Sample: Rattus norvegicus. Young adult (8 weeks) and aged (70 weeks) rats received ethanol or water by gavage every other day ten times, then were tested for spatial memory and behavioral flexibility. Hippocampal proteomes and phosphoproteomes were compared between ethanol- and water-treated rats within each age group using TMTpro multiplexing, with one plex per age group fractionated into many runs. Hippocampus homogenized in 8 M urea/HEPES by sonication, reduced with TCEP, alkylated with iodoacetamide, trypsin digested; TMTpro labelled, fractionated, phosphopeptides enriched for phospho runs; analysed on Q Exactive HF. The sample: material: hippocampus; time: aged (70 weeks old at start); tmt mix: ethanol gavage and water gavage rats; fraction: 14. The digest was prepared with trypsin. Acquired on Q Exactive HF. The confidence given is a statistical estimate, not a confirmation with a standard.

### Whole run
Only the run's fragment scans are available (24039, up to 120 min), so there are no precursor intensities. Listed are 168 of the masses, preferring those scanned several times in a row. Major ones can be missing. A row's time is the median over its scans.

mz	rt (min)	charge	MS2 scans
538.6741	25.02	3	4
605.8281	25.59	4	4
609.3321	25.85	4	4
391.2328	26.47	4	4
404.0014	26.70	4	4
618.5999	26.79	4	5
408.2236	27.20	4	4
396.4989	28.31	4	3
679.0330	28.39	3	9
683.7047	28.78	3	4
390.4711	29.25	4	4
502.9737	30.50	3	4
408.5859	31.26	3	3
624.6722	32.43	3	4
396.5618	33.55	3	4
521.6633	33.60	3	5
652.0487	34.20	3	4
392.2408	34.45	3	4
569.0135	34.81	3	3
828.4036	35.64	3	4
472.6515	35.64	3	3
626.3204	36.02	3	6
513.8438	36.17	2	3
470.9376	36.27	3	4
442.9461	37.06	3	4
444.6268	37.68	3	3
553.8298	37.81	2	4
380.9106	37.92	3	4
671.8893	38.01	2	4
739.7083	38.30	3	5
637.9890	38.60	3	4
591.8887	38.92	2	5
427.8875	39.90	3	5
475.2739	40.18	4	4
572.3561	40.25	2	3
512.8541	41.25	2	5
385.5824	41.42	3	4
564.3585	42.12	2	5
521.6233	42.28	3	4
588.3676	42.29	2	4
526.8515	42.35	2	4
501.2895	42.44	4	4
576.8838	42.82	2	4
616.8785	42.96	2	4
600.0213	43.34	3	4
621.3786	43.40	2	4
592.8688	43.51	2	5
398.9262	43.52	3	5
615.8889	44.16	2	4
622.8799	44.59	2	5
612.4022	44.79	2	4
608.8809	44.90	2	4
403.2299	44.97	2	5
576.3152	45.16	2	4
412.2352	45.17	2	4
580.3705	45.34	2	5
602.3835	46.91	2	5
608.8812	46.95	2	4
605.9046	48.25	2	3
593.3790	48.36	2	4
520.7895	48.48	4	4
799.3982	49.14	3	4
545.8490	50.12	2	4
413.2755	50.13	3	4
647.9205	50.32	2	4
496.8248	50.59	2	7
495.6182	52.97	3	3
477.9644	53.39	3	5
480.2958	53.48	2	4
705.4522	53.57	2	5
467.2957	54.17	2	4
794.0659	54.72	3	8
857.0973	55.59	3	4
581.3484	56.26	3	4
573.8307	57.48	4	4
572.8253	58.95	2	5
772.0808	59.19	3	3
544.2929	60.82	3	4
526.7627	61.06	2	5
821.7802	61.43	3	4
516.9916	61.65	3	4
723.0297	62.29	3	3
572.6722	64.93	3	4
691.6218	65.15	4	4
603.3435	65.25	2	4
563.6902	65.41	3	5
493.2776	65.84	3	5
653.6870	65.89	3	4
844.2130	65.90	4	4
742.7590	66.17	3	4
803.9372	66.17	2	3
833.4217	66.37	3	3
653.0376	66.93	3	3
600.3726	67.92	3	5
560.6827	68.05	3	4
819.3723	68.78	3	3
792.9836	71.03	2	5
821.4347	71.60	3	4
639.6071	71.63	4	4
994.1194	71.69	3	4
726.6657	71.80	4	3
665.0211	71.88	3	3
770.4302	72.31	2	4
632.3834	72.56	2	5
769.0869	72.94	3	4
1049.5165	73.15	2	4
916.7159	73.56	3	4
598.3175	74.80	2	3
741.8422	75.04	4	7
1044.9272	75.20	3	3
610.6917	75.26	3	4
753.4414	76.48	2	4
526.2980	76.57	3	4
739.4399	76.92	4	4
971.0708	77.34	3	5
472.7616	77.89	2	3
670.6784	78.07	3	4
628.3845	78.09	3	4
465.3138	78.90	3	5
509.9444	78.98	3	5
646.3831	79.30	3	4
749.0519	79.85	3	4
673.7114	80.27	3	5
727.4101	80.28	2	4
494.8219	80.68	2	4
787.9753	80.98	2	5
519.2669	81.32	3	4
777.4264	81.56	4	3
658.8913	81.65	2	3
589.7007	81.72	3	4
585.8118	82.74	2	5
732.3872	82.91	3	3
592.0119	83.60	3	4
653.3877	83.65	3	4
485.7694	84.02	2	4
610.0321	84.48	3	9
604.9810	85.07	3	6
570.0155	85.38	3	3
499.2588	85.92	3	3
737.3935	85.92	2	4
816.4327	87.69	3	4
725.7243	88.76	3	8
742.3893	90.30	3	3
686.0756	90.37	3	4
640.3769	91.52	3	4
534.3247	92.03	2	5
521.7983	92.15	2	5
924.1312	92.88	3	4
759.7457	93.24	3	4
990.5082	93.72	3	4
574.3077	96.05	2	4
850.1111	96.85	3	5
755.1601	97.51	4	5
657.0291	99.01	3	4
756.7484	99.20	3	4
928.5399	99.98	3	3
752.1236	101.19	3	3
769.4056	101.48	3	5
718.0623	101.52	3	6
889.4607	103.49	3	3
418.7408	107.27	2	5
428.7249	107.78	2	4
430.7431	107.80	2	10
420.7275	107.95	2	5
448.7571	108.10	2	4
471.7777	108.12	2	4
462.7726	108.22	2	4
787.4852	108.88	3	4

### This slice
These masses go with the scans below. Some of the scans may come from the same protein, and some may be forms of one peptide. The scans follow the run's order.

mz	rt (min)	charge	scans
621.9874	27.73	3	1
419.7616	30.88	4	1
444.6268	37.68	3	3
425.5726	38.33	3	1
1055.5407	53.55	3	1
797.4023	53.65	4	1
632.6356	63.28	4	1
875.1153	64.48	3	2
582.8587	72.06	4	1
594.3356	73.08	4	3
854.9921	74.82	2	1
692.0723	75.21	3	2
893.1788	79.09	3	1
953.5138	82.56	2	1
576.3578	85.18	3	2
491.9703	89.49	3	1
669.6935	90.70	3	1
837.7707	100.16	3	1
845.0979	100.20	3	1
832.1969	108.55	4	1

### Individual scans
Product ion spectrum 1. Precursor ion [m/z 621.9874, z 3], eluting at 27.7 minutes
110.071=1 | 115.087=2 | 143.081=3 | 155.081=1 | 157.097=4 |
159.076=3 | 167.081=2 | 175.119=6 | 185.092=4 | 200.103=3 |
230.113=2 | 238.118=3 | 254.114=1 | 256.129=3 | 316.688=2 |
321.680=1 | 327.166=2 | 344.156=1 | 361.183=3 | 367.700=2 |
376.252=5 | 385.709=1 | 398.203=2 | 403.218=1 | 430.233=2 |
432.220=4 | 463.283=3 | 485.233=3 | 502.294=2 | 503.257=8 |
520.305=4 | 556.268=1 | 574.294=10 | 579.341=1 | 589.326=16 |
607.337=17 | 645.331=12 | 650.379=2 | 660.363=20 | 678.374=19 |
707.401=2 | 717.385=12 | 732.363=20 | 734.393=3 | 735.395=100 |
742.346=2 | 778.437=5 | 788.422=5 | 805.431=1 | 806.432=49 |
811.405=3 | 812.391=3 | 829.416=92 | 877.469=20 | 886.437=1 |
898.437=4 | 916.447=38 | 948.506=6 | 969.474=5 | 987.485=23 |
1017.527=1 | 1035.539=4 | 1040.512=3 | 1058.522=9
Fragment assignments:
175.12  y1 +R
361.18  y3 +GE
432.22  y4 +A
503.26  y5 +A
574.29  y6 +A
645.33  y7 +A
732.36  y8 +S
829.42  y9 +P
916.45  y10 +S
987.49  y11 +A
1058.52  y12 +A
376.25  b1 +(tmtpro)-A
463.28  b2 +S
520.31  b3 +G
607.34  b4 +S
678.37  b5 +A
735.40  b6 +G
806.43  b7 +A
877.47  b8 +A
948.51  b9 +A
1035.54  b10 +S
344.16  y3-NH3
811.41  y9-H2O
812.39  y9-NH3
898.44  y10-H2O
969.47  y11-H2O
1040.51  y12-H2O
502.29  b3-H2O
589.33  b4-H2O
660.36  b5-H2O
717.39  b6-H2O
788.42  b7-H2O
1017.53  b10-H2O
579.34  a4
650.38  a5
707.40  a6
778.44  a7
115.09  internal-AA-CO
143.08  internal-AA
157.10  internal-SP-CO
159.08  internal-SA
167.08  internal-SP-H2O
185.09  internal-SP
200.10  internal-AGA
230.11  internal-AAS
238.12  internal-ASP-H2O
256.13  internal-ASP
327.17  internal-AASP
398.20  internal-PSAAA
Call: (tmtpro)-ASGSAGAAASPSAAAAGER - very strong
Source protein: Stromal interaction molecule 2 (Stim2, A0A8I6A6S4)

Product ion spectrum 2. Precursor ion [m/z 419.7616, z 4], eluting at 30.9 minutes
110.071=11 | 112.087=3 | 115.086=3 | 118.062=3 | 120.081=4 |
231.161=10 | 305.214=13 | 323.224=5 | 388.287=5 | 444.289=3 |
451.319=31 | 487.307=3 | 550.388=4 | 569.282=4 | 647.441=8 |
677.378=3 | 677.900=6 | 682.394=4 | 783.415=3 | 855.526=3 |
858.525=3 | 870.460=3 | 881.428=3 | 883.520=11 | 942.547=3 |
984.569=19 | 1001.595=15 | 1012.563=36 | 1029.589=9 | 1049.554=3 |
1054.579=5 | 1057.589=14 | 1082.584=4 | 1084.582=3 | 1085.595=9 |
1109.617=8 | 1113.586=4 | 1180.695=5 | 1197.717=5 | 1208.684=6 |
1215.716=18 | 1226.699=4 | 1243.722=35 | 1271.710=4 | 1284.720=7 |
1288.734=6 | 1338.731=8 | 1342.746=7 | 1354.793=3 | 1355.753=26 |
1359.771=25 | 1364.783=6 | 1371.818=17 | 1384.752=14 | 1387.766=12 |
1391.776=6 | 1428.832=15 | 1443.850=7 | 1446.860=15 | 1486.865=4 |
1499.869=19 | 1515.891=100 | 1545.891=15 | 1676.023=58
Fragment assignments:
451.32  y1 +K(tmtpro)
550.39  y2 +V
647.44  y3 +P
1215.72  y7
231.16  b1²⁺ +(tmtpro)-R
1029.59  b5
883.52  b4-NH3
1012.56  b5-NH3
1109.62  b6-NH3
1208.68  b7-NH3
1001.60  a5
1676.02  prec
569.28  internal-PWRE
112.09  Imm-R-NH3
305.21  intact tag
Call: (tmtpro)-RPWREPVK(tmtpro) - very strong
Source protein: Adenylate cyclase type 9 (Adcy9, M0R5U4)

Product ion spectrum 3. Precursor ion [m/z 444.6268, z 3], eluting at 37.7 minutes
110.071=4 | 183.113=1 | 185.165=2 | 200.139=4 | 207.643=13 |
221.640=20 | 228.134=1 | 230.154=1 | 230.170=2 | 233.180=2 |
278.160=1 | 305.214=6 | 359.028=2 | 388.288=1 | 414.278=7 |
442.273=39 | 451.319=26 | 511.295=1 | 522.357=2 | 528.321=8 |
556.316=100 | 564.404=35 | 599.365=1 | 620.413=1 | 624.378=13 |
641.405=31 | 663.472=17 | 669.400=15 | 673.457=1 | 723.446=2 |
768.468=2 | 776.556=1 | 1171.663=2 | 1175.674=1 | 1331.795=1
Fragment assignments:
451.32  y1 +K(tmtpro)
564.40  y2 +L
663.47  y3 +V
776.56  y4 +L
556.32  b3 +(tmtpro)-GGH
669.40  b4 +L
768.47  b5 +V
528.32  a3
641.41  a4
110.07  Imm-H
305.21  intact tag
Call: (tmtpro)-GGHLVLK(tmtpro) - strong
Source protein: Transmembrane protein 143 (Tmem143, D3ZSD8)

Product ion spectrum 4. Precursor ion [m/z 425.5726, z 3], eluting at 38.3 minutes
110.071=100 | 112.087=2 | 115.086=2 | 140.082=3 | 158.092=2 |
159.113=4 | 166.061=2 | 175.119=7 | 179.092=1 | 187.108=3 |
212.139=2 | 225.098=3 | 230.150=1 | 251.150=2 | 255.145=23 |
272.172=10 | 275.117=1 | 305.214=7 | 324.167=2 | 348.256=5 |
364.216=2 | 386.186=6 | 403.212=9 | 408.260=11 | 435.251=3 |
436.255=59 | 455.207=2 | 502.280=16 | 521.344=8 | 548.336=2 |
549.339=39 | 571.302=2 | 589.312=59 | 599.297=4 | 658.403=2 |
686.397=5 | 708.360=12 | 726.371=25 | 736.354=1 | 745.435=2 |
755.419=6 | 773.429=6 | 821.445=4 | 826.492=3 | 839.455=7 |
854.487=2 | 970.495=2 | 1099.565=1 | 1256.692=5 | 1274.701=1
Fragment assignments:
175.12  y1 +R
272.17  y2 +P
403.21  y3 +M
502.28  y4 +V
589.31  y5 +S
726.37  y6 +H
839.46  y7 +I
436.26  b1 +(tmtpro)-M
549.34  b2 +I
686.40  b3 +H
773.43  b4 +S
158.09  y1-NH3
255.15  y2-NH3
386.19  y3-NH3
571.30  y5-H2O
708.36  y6-H2O
821.45  y7-H2O
755.42  b4-H2O
854.49  b5-H2O
408.26  a1
521.34  a2
658.40  a3
745.44  a4
1274.70  prec
159.11  internal-SV-CO
187.11  internal-SV
225.10  internal-HS
251.15  internal-IH
324.17  internal-HSV
455.21  internal-HSVM
110.07  Imm-H
112.09  Imm-R-NH3
305.21  intact tag
Call: (tmtpro)-MIHSVMPR - very strong
Source protein: Adenylate cyclase type 9 (Adcy9, M0R5U4)

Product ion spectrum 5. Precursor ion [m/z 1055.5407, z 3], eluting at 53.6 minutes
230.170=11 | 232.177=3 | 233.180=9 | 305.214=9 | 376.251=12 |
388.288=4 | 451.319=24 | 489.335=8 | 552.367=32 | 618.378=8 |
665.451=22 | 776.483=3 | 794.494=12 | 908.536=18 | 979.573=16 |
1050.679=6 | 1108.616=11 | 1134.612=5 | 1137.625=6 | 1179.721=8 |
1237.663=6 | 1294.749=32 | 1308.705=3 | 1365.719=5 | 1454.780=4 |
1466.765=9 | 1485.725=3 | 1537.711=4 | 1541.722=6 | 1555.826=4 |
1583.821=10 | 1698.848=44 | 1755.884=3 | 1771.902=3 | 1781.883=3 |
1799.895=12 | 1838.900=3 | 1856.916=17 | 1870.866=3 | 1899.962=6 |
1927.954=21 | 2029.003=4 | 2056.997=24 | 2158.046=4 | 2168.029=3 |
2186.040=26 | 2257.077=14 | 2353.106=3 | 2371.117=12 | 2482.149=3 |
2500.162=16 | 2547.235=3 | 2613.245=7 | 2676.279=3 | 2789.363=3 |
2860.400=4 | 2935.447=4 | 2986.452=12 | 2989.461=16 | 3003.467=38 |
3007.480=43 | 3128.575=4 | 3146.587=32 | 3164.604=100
Fragment assignments:
451.32  y1 +K(tmtpro)
552.37  y2 +T
665.45  y3 +L
794.49  y4 +E
908.54  y5 +N
979.57  y6 +A
1108.62  y7 +E
1237.66  y8 +E
1308.71  y9 +A
1365.72  y10 +G
1466.77  y11 +T
1870.87  y14 +C(cam)ED
2547.24  y17 +K(tmtpro)ED
2676.28  y18 +E
2789.36  y19 +I
376.25  b1 +(tmtpro)-A
489.34  b2 +I
618.38  b3 +E
1050.68  b4 +K(tmtpro)
1179.72  b5 +E
1294.75  b6 +D
1454.78  b7 +C(cam)
1583.82  b8 +E
1698.85  b9 +D
1799.90  b10 +T
1856.92  b11 +G
1927.95  b12 +A
2057.00  b13 +E
2186.04  b14 +E
2257.08  b15 +A
2371.12  b16 +N
2500.16  b17 +E
2613.25  b18 +L
776.48  y4-H2O
1781.88  b10-H2O
1838.90  b11-H2O
2168.03  b14-H2O
2353.11  b16-H2O
2482.15  b17-H2O
1555.83  a8
1771.90  a10
1899.96  a12
2029.00  a13
2158.05  a14
3164.60  prec
305.21  intact tag
Call: (tmtpro)-AIEK(tmtpro)EDC(cam)EDTGAEEANELTK(tmtpro) - very strong
Source protein: Adenylate cyclase type 9 (Adcy9, M0R5U4)

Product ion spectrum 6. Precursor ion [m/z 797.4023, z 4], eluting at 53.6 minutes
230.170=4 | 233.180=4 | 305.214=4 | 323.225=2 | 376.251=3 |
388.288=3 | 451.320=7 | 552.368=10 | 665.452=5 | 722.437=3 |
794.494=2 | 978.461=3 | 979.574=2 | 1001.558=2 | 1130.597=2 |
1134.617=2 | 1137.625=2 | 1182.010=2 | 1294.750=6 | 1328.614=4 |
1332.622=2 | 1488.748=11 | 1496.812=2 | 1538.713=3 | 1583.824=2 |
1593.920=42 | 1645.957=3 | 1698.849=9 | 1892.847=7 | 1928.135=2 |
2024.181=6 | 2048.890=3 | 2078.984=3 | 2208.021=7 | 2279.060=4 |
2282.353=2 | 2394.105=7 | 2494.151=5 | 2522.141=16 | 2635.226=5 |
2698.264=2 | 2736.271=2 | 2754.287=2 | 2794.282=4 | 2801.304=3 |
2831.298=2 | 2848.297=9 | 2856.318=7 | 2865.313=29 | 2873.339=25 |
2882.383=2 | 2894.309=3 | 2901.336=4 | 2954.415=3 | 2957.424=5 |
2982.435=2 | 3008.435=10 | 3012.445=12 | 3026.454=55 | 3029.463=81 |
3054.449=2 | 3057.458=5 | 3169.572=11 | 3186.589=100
Compared with scan 5, this peptide measures about 21.98 Da heavier. Recurring here: that scan's b6, b8, b9, y1, y2, y3, y4 and y6. Moved by the same mass: that scan's b13 to 2078.98, b14 to 2208.02, b15 to 2279.06, b17 to 2522.14, b18 to 2635.23.
Fragment assignments:
451.32  y1 +K(tmtpro)
552.37  y2 +T
665.45  y3 +L
794.49  y4 +E
979.57  y6 +AN
1488.75  y11
1892.85  y14 +C(cam)ED
2698.26  y18
376.25  b1 +(tmtpro)-A
1294.75  b6
1583.82  b8 +C(cam)E
1698.85  b9 +D
2078.98  b13
2208.02  b14 +E
2279.06  b15 +A
2522.14  b17 +NE
2635.23  b18 +L
2736.27  b19 +T
2494.15  a17
3186.59  prec
305.21  intact tag
Call: (tmtpro)-AIEK(tmtpro)EDC(cam)EDTGAEEANELTK(tmtpro) + a sodium ion in place of a proton (+21.982 Da) (site open) - strong
Source protein: Adenylate cyclase type 9 (Adcy9, M0R5U4)

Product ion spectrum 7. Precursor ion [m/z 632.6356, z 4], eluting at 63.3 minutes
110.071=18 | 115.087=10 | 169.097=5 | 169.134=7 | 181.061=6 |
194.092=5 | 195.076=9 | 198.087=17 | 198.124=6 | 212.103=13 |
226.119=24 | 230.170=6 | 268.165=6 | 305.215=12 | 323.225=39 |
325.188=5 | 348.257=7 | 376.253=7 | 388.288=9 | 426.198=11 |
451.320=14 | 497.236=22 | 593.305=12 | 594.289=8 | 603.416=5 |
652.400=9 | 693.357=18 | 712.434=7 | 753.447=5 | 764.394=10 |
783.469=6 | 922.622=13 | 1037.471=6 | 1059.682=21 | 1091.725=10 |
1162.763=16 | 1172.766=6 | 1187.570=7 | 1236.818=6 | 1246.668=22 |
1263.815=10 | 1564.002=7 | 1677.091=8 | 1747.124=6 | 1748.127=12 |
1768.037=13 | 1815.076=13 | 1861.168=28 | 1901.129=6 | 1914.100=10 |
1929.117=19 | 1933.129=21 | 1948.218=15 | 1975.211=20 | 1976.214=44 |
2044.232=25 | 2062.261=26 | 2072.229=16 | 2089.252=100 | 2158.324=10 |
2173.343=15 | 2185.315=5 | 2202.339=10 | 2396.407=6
Fragment assignments: none
Call: no confident match

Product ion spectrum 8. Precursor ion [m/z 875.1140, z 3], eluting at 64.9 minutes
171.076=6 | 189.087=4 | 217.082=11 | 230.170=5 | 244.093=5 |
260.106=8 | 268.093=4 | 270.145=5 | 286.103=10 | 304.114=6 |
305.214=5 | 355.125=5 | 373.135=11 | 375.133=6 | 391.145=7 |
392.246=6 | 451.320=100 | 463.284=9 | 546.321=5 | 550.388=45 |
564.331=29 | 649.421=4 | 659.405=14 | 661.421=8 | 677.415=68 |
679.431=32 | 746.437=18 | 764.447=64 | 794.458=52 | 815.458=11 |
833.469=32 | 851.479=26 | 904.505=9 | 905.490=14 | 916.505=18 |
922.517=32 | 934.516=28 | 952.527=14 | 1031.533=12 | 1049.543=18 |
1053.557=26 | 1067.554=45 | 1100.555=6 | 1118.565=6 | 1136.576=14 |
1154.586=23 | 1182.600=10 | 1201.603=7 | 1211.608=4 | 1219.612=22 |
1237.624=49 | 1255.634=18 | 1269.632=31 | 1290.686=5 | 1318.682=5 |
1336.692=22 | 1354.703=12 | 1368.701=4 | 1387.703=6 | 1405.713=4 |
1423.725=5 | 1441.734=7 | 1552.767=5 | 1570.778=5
Fragment assignments:
451.32  y1 +K(tmtpro)
550.39  y2 +V
679.43  y3 +E
794.46  y4 +D
922.52  y5 +Q
1053.56  y6 +M
1182.60  y7 +E
1269.63  y8 +S
1368.70  y9 +V
392.25  b1 +(tmtpro)-S
463.28  b2 +A
564.33  b3 +T
677.42  b4 +L
764.45  b5 +S
851.48  b6 +S
952.53  b7 +T
1067.55  b8 +D
1154.59  b9 +S
1255.63  b10 +T
1354.70  b11 +V
1441.73  b12 +S
1570.78  b13 +E
661.42  y3-H2O
904.51  y5-H2O
905.49  y5-NH3
546.32  b3-H2O
659.41  b4-H2O
746.44  b5-H2O
833.47  b6-H2O
934.52  b7-H2O
1049.54  b8-H2O
1136.58  b9-H2O
1237.62  b10-H2O
1336.69  b11-H2O
1423.73  b12-H2O
1552.77  b13-H2O
649.42  a4
171.08  internal-ST-H2O
189.09  internal-ST
217.08  internal-TD
244.09  internal-QD
260.11  internal-MQ
286.10  internal-STD-H2O
304.11  internal-STD
355.13  internal-QDE-H2O
373.14  internal-QDE
375.13  internal-MQD
391.15  internal-SSTD
305.21  intact tag
Call: (tmtpro)-SATLSSTDSTVSEMQDEVK(tmtpro) - very strong
Source protein: A-kinase anchor protein 12 (Akap12, Q5QD51)

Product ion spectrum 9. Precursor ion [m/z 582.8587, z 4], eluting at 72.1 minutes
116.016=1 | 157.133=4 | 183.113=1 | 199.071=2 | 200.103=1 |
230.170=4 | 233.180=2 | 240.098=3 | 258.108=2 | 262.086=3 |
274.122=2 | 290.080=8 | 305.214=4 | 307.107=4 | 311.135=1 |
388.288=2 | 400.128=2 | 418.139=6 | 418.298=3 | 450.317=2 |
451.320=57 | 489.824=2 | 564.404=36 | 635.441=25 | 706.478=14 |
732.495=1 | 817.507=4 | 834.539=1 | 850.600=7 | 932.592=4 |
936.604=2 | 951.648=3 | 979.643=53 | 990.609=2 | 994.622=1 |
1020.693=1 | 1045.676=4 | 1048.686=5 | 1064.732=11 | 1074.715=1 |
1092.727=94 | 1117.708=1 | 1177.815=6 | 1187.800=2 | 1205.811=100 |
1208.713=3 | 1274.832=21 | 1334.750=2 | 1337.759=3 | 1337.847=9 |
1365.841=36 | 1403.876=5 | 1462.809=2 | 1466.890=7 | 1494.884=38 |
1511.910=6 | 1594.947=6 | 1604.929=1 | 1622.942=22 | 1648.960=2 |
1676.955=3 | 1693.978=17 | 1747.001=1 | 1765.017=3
Fragment assignments:
451.32  y1 +K(tmtpro)
564.40  y2 +I
635.44  y3 +A
706.48  y4 +A
834.54  y5 +Q
418.30  b1 +(tmtpro)-L
850.60  b2 +K(tmtpro)
979.64  b3 +E
1092.73  b4 +I
1205.81  b5 +I
1365.84  b6 +C(cam)
1494.88  b7 +E
1622.94  b8 +Q
1693.98  b9 +A
1765.02  b10 +A
817.51  y5-NH3
1074.72  b4-H2O
1187.80  b5-H2O
1604.93  b8-H2O
1676.96  b9-NH3
1747.00  b10-H2O
951.65  a3
1064.73  a4
1177.82  a5
1337.85  a6
1466.89  a7
1594.95  a8
200.10  internal-QA
240.10  internal-EQ-H2O
258.11  internal-EQ
262.09  internal-C(cam)E-CO
274.12  internal-IC(cam)
290.08  internal-C(cam)E
400.13  internal-C(cam)EQ-H2O
418.14  internal-C(cam)EQ
305.21  intact tag
Call: (tmtpro)-LK(tmtpro)EIIC(cam)EQAAIK(tmtpro) - very strong
Source protein: Exocyst complex component 4 (Exoc4, Q62824)

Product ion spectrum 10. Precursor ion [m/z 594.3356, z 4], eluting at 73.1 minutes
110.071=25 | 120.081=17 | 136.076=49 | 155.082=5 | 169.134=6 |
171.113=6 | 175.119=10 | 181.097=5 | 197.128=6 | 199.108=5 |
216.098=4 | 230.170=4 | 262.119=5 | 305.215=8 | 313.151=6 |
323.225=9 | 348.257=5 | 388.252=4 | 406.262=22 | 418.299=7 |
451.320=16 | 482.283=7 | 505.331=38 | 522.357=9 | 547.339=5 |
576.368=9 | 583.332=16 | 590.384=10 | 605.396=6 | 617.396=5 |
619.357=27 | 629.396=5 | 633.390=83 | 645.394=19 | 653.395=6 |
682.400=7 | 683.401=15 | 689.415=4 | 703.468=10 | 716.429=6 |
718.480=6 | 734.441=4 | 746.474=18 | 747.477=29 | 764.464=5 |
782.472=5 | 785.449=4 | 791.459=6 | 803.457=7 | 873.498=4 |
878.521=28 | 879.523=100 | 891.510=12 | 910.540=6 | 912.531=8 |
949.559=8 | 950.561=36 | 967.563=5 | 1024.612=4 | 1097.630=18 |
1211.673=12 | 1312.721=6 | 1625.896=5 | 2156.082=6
Fragment assignments:
175.12  y1 +R
482.28  y4 +HVA
583.33  y5 +T
682.40  y6 +V
878.52  y8 +PV
949.56  y9 +A
406.26  b1 +(tmtpro)-T
505.33  b2 +V
633.39  b3 +Q
746.47  b4 +L
605.40  a3
718.48  a4
155.08  internal-GP
169.13  internal-PV-CO
171.11  internal-VA
181.10  internal-PT-H2O
197.13  internal-PV
199.11  internal-PT
216.10  internal-TN
262.12  internal-NF
313.15  internal-PTN
110.07  Imm-H
120.08  Imm-F
136.08  Imm-Y
305.22  intact tag
Call: (tmtpro)-TVQLYGPTNFAPVVTHVAR - very strong
Source protein: Copine-5 (Cpne5, A0A8I6A0U5)

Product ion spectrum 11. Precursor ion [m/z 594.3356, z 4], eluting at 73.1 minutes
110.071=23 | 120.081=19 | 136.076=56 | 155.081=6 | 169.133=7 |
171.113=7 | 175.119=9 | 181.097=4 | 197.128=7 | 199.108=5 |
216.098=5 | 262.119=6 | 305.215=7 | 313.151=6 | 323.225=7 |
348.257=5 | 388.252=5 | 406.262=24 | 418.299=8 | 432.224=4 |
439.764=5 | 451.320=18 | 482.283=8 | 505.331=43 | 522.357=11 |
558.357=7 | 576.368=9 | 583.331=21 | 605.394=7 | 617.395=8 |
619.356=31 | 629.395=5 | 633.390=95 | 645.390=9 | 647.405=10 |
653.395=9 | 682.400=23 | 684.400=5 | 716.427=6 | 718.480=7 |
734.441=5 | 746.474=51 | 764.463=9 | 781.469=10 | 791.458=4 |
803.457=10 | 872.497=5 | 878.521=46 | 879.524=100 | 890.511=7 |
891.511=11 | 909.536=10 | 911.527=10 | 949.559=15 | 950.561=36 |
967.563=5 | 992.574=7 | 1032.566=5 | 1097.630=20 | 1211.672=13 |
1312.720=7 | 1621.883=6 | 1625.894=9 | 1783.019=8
The same precursor as scan 10 and at about the same time. The peaks in common include scan 10's b3, b4, y1, y4, y5, y6, y8 and y9.
Fragment assignments:
175.12  y1 +R
482.28  y4 +HVA
583.33  y5 +T
682.40  y6 +V
781.47  y7 +V
878.52  y8 +P
439.76  y8²⁺
949.56  y9 +A
406.26  b1 +(tmtpro)-T
505.33  b2 +V
633.39  b3 +Q
746.47  b4 +L
909.54  b5 +Y
605.39  a3
718.48  a4
155.08  internal-GP
169.13  internal-PV-CO
171.11  internal-VA
181.10  internal-PT-H2O
197.13  internal-PV
199.11  internal-PT
216.10  internal-TN
262.12  internal-NF
313.15  internal-PTN
110.07  Imm-H
120.08  Imm-F
136.08  Imm-Y
305.22  intact tag
Call: (tmtpro)-TVQLYGPTNFAPVVTHVAR - very strong
Source protein: Copine-5 (Cpne5, A0A8I6A0U5)

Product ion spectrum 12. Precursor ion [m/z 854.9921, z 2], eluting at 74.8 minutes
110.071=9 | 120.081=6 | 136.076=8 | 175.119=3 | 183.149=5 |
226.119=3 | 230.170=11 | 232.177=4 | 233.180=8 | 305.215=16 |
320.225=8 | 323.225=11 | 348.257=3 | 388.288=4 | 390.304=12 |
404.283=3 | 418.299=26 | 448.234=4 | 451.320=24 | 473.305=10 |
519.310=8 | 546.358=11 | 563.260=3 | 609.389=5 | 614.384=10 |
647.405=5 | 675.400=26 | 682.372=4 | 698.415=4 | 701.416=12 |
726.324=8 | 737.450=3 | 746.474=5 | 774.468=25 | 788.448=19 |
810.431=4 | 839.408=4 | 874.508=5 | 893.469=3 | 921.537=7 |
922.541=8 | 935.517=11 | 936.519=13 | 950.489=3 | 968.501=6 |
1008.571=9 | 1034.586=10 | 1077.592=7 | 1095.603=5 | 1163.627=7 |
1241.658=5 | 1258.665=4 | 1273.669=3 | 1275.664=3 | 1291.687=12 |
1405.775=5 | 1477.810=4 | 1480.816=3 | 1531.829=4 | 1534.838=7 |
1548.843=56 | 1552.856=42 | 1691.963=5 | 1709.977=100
Fragment assignments:
451.32  y1 +K(tmtpro)
614.38  y2 +Y
701.42  y3 +S
788.45  y4 +S
935.52  y5 +F
1034.59  y6 +V
1163.63  y7 +E
1291.69  y8 +Q
418.30  b1 +(tmtpro)-I
546.36  b2 +Q
675.40  b3 +E
774.47  b4 +V
921.54  b5 +F
1008.57  b6 +S
1095.60  b7 +S
1258.67  b8 +Y
1273.67  y8-H2O
1077.59  b7-H2O
390.30  a1
647.41  a3
746.47  a4
120.08  Imm-F
136.08  Imm-Y
305.22  intact tag
922.54  b5+i
936.52  y5+i
Call: (tmtpro)-IQEVFSSYK(tmtpro) - very strong
Source protein: Protein farnesyltransferase subunit beta (Fntb, Q02293)

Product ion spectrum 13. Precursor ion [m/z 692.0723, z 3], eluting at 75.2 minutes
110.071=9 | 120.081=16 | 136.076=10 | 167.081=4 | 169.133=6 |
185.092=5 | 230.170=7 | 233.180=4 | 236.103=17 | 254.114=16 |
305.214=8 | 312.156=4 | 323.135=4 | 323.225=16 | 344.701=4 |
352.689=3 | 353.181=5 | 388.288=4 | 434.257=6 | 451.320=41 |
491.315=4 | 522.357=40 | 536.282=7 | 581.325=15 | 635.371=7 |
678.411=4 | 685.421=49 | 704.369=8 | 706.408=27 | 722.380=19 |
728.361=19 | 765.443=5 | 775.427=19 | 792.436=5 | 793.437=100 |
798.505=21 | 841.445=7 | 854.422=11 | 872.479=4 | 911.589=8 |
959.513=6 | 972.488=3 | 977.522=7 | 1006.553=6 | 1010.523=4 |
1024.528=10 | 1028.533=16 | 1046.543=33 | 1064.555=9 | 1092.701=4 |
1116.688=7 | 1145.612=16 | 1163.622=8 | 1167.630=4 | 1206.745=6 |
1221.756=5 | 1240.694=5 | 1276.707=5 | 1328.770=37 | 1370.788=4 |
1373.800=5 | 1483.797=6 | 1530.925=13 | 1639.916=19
Fragment assignments:
451.32  y1 +K(tmtpro)
522.36  y2 +A
685.42  y3 +Y
798.51  y4 +L
911.59  y5 +L
491.32  b2 +(tmtpro)-SV
635.37  b4 +GS
706.41  b5 +A
793.44  b6 +S
977.52  b8 +PS
1064.56  b9 +S
1163.62  b10 +V
1276.71  b11 +L
775.43  b6-H2O
872.48  b7-H2O
959.51  b8-H2O
1046.54  b9-H2O
1145.61  b10-H2O
678.41  a5
765.44  a6
167.08  internal-SP-H2O
185.09  internal-SP
136.08  Imm-Y
305.21  intact tag
Call: (tmtpro)-SVGSASPSSVLLYAK(tmtpro) - very strong
Source protein: Dihydroxyacetone phosphate acyltransferase (Gnpat, Q9ES71)

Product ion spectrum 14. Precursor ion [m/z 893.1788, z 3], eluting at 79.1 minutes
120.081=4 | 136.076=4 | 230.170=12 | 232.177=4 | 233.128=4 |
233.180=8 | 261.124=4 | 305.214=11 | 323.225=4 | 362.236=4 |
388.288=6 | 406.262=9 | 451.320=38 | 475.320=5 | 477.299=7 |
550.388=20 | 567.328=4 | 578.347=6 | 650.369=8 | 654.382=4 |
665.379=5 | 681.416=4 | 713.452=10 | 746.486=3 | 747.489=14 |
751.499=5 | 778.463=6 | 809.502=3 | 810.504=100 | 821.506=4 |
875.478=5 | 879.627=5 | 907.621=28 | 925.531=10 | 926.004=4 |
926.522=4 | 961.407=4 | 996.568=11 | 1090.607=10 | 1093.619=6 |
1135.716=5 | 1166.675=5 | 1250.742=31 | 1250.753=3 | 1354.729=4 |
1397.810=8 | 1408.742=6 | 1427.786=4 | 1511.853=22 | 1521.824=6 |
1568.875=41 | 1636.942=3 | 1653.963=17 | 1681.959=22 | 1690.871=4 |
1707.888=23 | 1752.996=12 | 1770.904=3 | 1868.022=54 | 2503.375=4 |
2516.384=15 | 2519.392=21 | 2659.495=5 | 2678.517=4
Fragment assignments:
451.32  y1 +K(tmtpro)
550.39  y2 +V
713.45  y3 +Y
810.50  y4 +P
925.53  y5 +D
996.57  y6 +A
1166.68  y8 +GL
1427.79  y10 +FN
1770.90  y13 +PMD
362.24  b1 +(tmtpro)-G
475.32  b2 +L
907.62  b3 +K(tmtpro)
1135.72  b5 +PM
1250.74  b6 +D
1397.81  b7 +F
1511.85  b8 +N
1568.88  b9 +G
1681.96  b10 +L
1753.00  b11 +A
1868.02  b12 +D
926.00  b12-NH3²⁺
879.63  a3
1653.96  a10
233.13  internal-PY-CO
261.12  internal-PY
120.08  Imm-F
136.08  Imm-Y
305.21  intact tag
Call: (tmtpro)-GLK(tmtpro)PMDFNGLADPYVK(tmtpro) - very strong
Source protein: Double C2-like domain-containing protein alpha (Doc2a, P70611)

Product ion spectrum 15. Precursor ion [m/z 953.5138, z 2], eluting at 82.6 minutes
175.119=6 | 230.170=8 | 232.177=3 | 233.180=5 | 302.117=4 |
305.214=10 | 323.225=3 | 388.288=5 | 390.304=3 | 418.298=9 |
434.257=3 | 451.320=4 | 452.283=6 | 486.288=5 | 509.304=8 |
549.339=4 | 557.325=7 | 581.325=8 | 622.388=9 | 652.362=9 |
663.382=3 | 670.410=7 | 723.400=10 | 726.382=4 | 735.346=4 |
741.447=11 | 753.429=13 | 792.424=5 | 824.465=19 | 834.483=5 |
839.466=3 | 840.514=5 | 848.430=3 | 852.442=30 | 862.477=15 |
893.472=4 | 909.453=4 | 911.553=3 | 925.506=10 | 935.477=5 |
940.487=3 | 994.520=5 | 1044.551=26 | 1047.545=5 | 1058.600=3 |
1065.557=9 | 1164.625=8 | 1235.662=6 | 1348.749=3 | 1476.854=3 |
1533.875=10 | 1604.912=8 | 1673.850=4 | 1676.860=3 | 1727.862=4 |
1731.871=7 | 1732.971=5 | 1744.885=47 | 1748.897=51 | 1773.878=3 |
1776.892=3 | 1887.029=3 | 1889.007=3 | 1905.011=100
Fragment assignments:
175.12  y1 +R
735.35  y5
848.43  y6 +L
1044.55  y8 +PV
1476.85  y9 +K(tmtpro)
1533.88  y10 +G
1604.91  y11 +A
1732.97  y12 +Q
302.12  b2 +(ac)-MQ
862.48  b5 +AGK(tmtpro)
1058.60  b7 +PV
834.48  a5
305.21  intact tag
Call: (ac)-MQAGK(tmtpro)PVLYSYFR - strong
Source protein: Maleylacetoacetate isomerase (Gstz1, P57113)

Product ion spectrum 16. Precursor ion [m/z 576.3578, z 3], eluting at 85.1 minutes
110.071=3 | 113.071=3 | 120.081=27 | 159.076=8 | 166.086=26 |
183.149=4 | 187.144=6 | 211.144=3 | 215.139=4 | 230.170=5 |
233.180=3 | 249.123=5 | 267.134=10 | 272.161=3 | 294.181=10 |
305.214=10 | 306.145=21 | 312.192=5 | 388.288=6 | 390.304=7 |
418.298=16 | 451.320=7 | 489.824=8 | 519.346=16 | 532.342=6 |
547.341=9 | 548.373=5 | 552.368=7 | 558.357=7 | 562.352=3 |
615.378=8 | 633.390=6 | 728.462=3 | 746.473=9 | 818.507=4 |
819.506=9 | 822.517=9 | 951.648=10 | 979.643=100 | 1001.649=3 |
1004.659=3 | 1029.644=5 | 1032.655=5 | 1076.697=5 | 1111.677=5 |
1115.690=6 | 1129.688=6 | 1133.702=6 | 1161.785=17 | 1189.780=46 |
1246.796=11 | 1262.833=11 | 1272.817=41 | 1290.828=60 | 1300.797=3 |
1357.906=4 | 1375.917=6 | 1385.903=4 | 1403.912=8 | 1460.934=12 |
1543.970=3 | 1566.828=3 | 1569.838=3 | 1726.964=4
Fragment assignments:
166.09  y1 +F
267.13  y2 +T
418.30  b1 +(tmtpro)-L
547.34  b2 +E
979.64  b3 +K(tmtpro)
1076.70  b4 +P
1189.78  b5 +L
1290.83  b6 +T
1403.91  b7 +I
1460.93  b8 +G
249.12  y2-H2O
306.15  y3-H2O
1272.82  b6-H2O
1385.90  b7-H2O
1543.97  b9-H2O
390.30  a1
519.35  a2
951.65  a3
1161.79  a5
1262.83  a6
1375.92  a7
159.08  internal-GT
183.15  internal-PL-CO
187.14  internal-LT-CO
211.14  internal-PL
215.14  internal-LT
272.16  internal-TIG
294.18  internal-PLT-H2O
312.19  internal-PLT
562.35  internal-EK(tmtpro)
120.08  Imm-F
305.21  intact tag
Call: (tmtpro)-LEK(tmtpro)PLTIGTF - very strong
Source protein: Copine-5 (Cpne5, A0A8I6A0U5)

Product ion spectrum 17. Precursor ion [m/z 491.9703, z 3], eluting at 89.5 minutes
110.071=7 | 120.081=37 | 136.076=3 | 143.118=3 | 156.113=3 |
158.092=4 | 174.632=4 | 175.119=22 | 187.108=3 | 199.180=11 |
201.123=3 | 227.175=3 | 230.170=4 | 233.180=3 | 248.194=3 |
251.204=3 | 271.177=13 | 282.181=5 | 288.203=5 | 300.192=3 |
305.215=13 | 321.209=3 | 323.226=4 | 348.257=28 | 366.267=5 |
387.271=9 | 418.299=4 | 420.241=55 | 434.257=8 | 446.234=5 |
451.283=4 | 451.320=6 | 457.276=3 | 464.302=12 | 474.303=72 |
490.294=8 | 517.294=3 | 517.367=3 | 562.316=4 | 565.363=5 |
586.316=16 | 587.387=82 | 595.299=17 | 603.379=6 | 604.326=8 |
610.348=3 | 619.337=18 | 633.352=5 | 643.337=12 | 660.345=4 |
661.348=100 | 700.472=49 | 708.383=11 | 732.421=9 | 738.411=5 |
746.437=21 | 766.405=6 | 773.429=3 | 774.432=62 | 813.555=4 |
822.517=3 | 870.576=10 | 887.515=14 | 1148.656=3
Fragment assignments:
175.12  y1 +R
288.20  y2 +I
387.27  y3 +V
474.30  y4 +S
587.39  y5 +I
700.47  y6 +L
813.56  y7 +L
870.58  y8 +G
420.24  b1 +(tmtpro)-D
517.29  b2 +P
604.33  b3 +S
661.35  b4 +G
774.43  b5 +L
887.52  b6 +L
158.09  y1-NH3
271.18  y2-NH3
457.28  y4-NH3
586.32  b3-H2O
643.34  b4-H2O
633.35  a4
746.44  a5
187.11  internal-SV
199.18  internal-LL-CO
201.12  internal-IS
227.18  internal-LL
282.18  internal-ISV-H2O
300.19  internal-ISV
305.22  intact tag
Call: (tmtpro)-DPSGLLISVIR - very strong
Source protein: Exocyst complex component 4 (Exoc4, Q62824)

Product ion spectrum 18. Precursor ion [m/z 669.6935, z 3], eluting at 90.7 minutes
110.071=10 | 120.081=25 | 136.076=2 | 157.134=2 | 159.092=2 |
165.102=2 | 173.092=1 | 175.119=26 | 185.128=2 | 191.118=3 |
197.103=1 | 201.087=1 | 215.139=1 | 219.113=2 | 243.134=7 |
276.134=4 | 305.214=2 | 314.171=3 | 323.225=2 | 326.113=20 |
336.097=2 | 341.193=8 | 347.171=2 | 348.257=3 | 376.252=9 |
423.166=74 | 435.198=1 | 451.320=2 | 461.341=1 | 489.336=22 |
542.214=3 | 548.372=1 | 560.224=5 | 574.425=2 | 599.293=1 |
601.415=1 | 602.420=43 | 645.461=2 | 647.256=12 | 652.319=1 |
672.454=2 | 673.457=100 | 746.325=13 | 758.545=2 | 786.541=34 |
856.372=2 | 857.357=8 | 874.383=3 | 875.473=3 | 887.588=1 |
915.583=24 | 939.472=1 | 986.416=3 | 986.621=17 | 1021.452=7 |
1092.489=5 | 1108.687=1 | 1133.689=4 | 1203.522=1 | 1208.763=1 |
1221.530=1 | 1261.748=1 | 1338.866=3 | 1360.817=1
Fragment assignments:
175.12  y1 +R
326.11  y2 +C(triox)
423.17  y3 +P
560.22  y4 +H
647.26  y5 +S
746.33  y6 +V
874.38  y7 +Q
1021.45  y8 +F
1092.49  y9 +A
1221.53  y10 +E
376.25  b1 +(tmtpro)-A
489.34  b2 +L
602.42  b3 +L
673.46  b4 +A
786.54  b5 +L
915.58  b6 +E
986.62  b7 +A
1133.69  b8 +F
1261.75  b9 +Q
1360.82  b10 +V
542.21  y4-H2O
856.37  y7-H2O
857.36  y7-NH3
1203.52  y10-H2O
348.26  a1
461.34  a2
574.43  a3
645.46  a4
758.55  a5
887.59  a6
157.13  internal-LA-CO
173.09  internal-EA-CO
185.13  internal-LA
191.12  internal-AF-CO
201.09  internal-EA
215.14  internal-LE-CO
219.11  internal-AF
243.13  internal-LE
276.13  internal-FQ
314.17  internal-ALE
347.17  internal-AFQ
110.07  Imm-H
120.08  Imm-F
305.21  intact tag
Call: (tmtpro)-ALLALEAFQVSHPC(triox)R - strong
Source protein: Maleylacetoacetate isomerase (Gstz1, P57113)

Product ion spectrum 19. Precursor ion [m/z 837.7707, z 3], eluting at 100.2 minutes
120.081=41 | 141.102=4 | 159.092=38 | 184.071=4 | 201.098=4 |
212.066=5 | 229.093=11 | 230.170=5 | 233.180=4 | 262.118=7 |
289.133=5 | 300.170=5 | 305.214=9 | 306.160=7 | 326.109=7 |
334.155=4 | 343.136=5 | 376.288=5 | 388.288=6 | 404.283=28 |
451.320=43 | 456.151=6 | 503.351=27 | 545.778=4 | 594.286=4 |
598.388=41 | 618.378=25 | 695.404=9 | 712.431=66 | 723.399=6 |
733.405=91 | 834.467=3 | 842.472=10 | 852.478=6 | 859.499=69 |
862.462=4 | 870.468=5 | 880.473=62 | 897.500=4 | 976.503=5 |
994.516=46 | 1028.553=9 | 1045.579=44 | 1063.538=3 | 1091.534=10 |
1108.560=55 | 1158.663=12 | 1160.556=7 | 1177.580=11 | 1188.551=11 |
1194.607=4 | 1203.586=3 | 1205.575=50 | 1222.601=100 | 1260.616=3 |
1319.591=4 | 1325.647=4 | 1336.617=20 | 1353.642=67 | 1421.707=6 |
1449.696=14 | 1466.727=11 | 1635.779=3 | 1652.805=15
Fragment assignments:
451.32  y1 +K(tmtpro)
598.39  y2 +F
712.43  y3 +N
859.50  y4 +F
1045.58  y5 +W
1158.66  y6 +L
404.28  b1 +(tmtpro)-V
503.35  b2 +V
618.38  b3 +D
733.41  b4 +D
880.47  b5 +F
994.52  b6 +N
1108.56  b7 +N
1222.60  b8 +N
1353.64  b9 +M
1466.73  b10 +L
1652.81  b11 +W
695.40  y3-NH3
842.47  y4-NH3
1028.55  y5-NH3
862.46  b5-H2O
976.50  b6-H2O
1091.53  b7-NH3
1205.58  b8-NH3
1336.62  b9-NH3
1449.70  b10-NH3
1635.78  b11-NH3
376.29  a1
852.48  a5
1194.61  a8
1325.65  a9
201.10  internal-NN-CO
229.09  internal-NN
262.12  internal-FN
300.17  internal-LW
306.16  internal-WF-CO
334.16  internal-WF
343.14  internal-NNN
120.08  Imm-F
159.09  Imm-W
305.21  intact tag
Call: (tmtpro)-VVDDFNNNMLWFNFK(tmtpro) - very strong
Source protein: Adenylate cyclase type 9 (Adcy9, M0R5U4)

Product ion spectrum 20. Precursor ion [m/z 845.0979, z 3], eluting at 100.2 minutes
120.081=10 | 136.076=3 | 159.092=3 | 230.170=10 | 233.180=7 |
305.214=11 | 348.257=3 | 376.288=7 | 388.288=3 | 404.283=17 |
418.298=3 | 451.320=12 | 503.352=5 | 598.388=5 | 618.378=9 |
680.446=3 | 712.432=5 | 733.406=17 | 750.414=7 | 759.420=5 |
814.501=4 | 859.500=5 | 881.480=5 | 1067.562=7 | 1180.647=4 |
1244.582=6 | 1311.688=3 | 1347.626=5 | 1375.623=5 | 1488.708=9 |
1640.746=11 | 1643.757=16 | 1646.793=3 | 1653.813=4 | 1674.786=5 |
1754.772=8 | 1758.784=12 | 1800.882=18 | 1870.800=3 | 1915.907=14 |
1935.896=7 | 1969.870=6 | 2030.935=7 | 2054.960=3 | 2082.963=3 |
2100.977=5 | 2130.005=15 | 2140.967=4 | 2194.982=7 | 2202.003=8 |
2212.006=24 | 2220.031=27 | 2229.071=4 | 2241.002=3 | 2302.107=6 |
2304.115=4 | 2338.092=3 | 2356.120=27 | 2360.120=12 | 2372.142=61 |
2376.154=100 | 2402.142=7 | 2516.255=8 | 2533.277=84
Fragment assignments: none
Call: unknown

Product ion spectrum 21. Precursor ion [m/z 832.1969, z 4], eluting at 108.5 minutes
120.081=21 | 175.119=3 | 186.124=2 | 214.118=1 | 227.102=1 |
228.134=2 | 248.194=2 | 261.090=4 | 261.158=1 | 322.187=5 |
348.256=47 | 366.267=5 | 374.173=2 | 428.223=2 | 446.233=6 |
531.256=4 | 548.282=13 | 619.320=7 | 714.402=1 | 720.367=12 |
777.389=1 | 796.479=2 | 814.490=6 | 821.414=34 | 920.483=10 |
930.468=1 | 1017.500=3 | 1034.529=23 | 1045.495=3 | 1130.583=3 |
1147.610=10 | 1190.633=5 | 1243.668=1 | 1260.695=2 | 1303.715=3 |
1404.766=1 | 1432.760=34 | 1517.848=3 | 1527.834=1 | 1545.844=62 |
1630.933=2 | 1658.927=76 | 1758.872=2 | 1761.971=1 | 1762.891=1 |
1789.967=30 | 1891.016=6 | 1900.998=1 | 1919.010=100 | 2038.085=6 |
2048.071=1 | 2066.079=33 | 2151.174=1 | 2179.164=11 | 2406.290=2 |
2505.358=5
Fragment assignments:
175.12  y1 +R
322.19  y2 +F
548.28  y4 +PE
619.32  y5 +A
720.37  y6 +T
821.41  y7 +T
920.48  y8 +V
1034.53  y9 +N
1147.61  y10 +L
1260.70  y11 +L
1190.63  b8
1303.72  b9 +I
1432.76  b10 +E
1545.84  b11 +I
1658.93  b12 +L
1789.97  b13 +M
1919.01  b14 +E
2066.08  b15 +F
2179.16  b16 +L
2406.29  b18 +LN
2505.36  b19 +V
531.26  y4-NH3
1017.50  y9-NH3
1130.58  y10-NH3
1243.67  y11-NH3
1527.83  b11-H2O
1901.00  b14-H2O
2048.07  b15-H2O
1404.77  a10
1517.85  a11
1630.93  a12
1761.97  a13
1891.02  a14
2038.09  a15
2151.17  a16
186.12  internal-NV-CO
214.12  internal-NV
227.10  internal-PE
228.13  internal-LN
261.09  internal-ME
261.16  internal-FL
374.17  internal-LME
120.08  Imm-F
Call: (tmtpro)-TVEGIRDDIEILMEFLLNVTTAPEFR - very strong
Source protein: Cytochrome b-c1 complex subunit 2, mitochondrial (Uqcrc2, P32551)

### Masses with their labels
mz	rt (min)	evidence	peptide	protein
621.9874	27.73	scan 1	(tmtpro)-ASGSAGAAASPSAAAAGER	Stim2
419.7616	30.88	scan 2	(tmtpro)-RPWREPVK(tmtpro)	Adcy9
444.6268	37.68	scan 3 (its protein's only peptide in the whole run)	(tmtpro)-GGHLVLK(tmtpro)	Tmem143 (rests on one peptide)
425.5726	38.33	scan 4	(tmtpro)-MIHSVMPR	Adcy9
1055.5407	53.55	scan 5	(tmtpro)-AIEK(tmtpro)EDC(cam)EDTGAEEANELTK(tmtpro)	Adcy9
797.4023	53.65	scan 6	(tmtpro)-AIEK(tmtpro)EDC(cam)EDTGAEEANELTK(tmtpro) plus a sodium ion in place of a proton (+21.982 Da), site not determined	Adcy9
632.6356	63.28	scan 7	unknown	-
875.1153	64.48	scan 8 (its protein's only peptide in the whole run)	(tmtpro)-SATLSSTDSTVSEMQDEVK(tmtpro)	Akap12 (rests on one peptide)
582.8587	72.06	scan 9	(tmtpro)-LK(tmtpro)EIIC(cam)EQAAIK(tmtpro)	Exoc4
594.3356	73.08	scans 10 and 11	(tmtpro)-TVQLYGPTNFAPVVTHVAR	Cpne5
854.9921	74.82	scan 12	(tmtpro)-IQEVFSSYK(tmtpro)	Fntb
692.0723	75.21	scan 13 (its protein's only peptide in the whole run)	(tmtpro)-SVGSASPSSVLLYAK(tmtpro)	Gnpat (rests on one peptide)
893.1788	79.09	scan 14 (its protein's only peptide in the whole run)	(tmtpro)-GLK(tmtpro)PMDFNGLADPYVK(tmtpro)	Doc2a (rests on one peptide)
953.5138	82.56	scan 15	(ac)-MQAGK(tmtpro)PVLYSYFR	Gstz1
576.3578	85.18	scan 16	(tmtpro)-LEK(tmtpro)PLTIGTF	Cpne5
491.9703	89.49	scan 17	(tmtpro)-DPSGLLISVIR	Exoc4
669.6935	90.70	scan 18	(tmtpro)-ALLALEAFQVSHPC(triox)R	Gstz1
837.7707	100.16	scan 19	(tmtpro)-VVDDFNNNMLWFNFK(tmtpro)	Adcy9
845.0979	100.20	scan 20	unknown	-
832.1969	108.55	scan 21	(tmtpro)-TVEGIRDDIEILMEFLLNVTTAPEFR	Uqcrc2

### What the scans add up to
- Scans 2, 4, 5, 6 and 19: 4 peptides of Adenylate cyclase type 9 (Adcy9, M0R5U4). These scans cover residues 333-340, 1168-1182, 1330-1337 and 1347-1366 of its 1373 residues.
- Scans 9 and 17: 2 peptides of Exocyst complex component 4 (Exoc4, Q62824). These scans cover residues 19-29 and 953-964 of its 975 residues.
- Scans 10, 11 and 16: 2 peptides of Copine-5 (Cpne5, A0A8I6A0U5). These scans cover residues 130-139 and 442-460 of its 610 residues.
- Scans 15 and 18: 2 peptides of Maleylacetoacetate isomerase (Gstz1, P57113). These scans cover residues 1-13 and 192-206 of its 216 residues.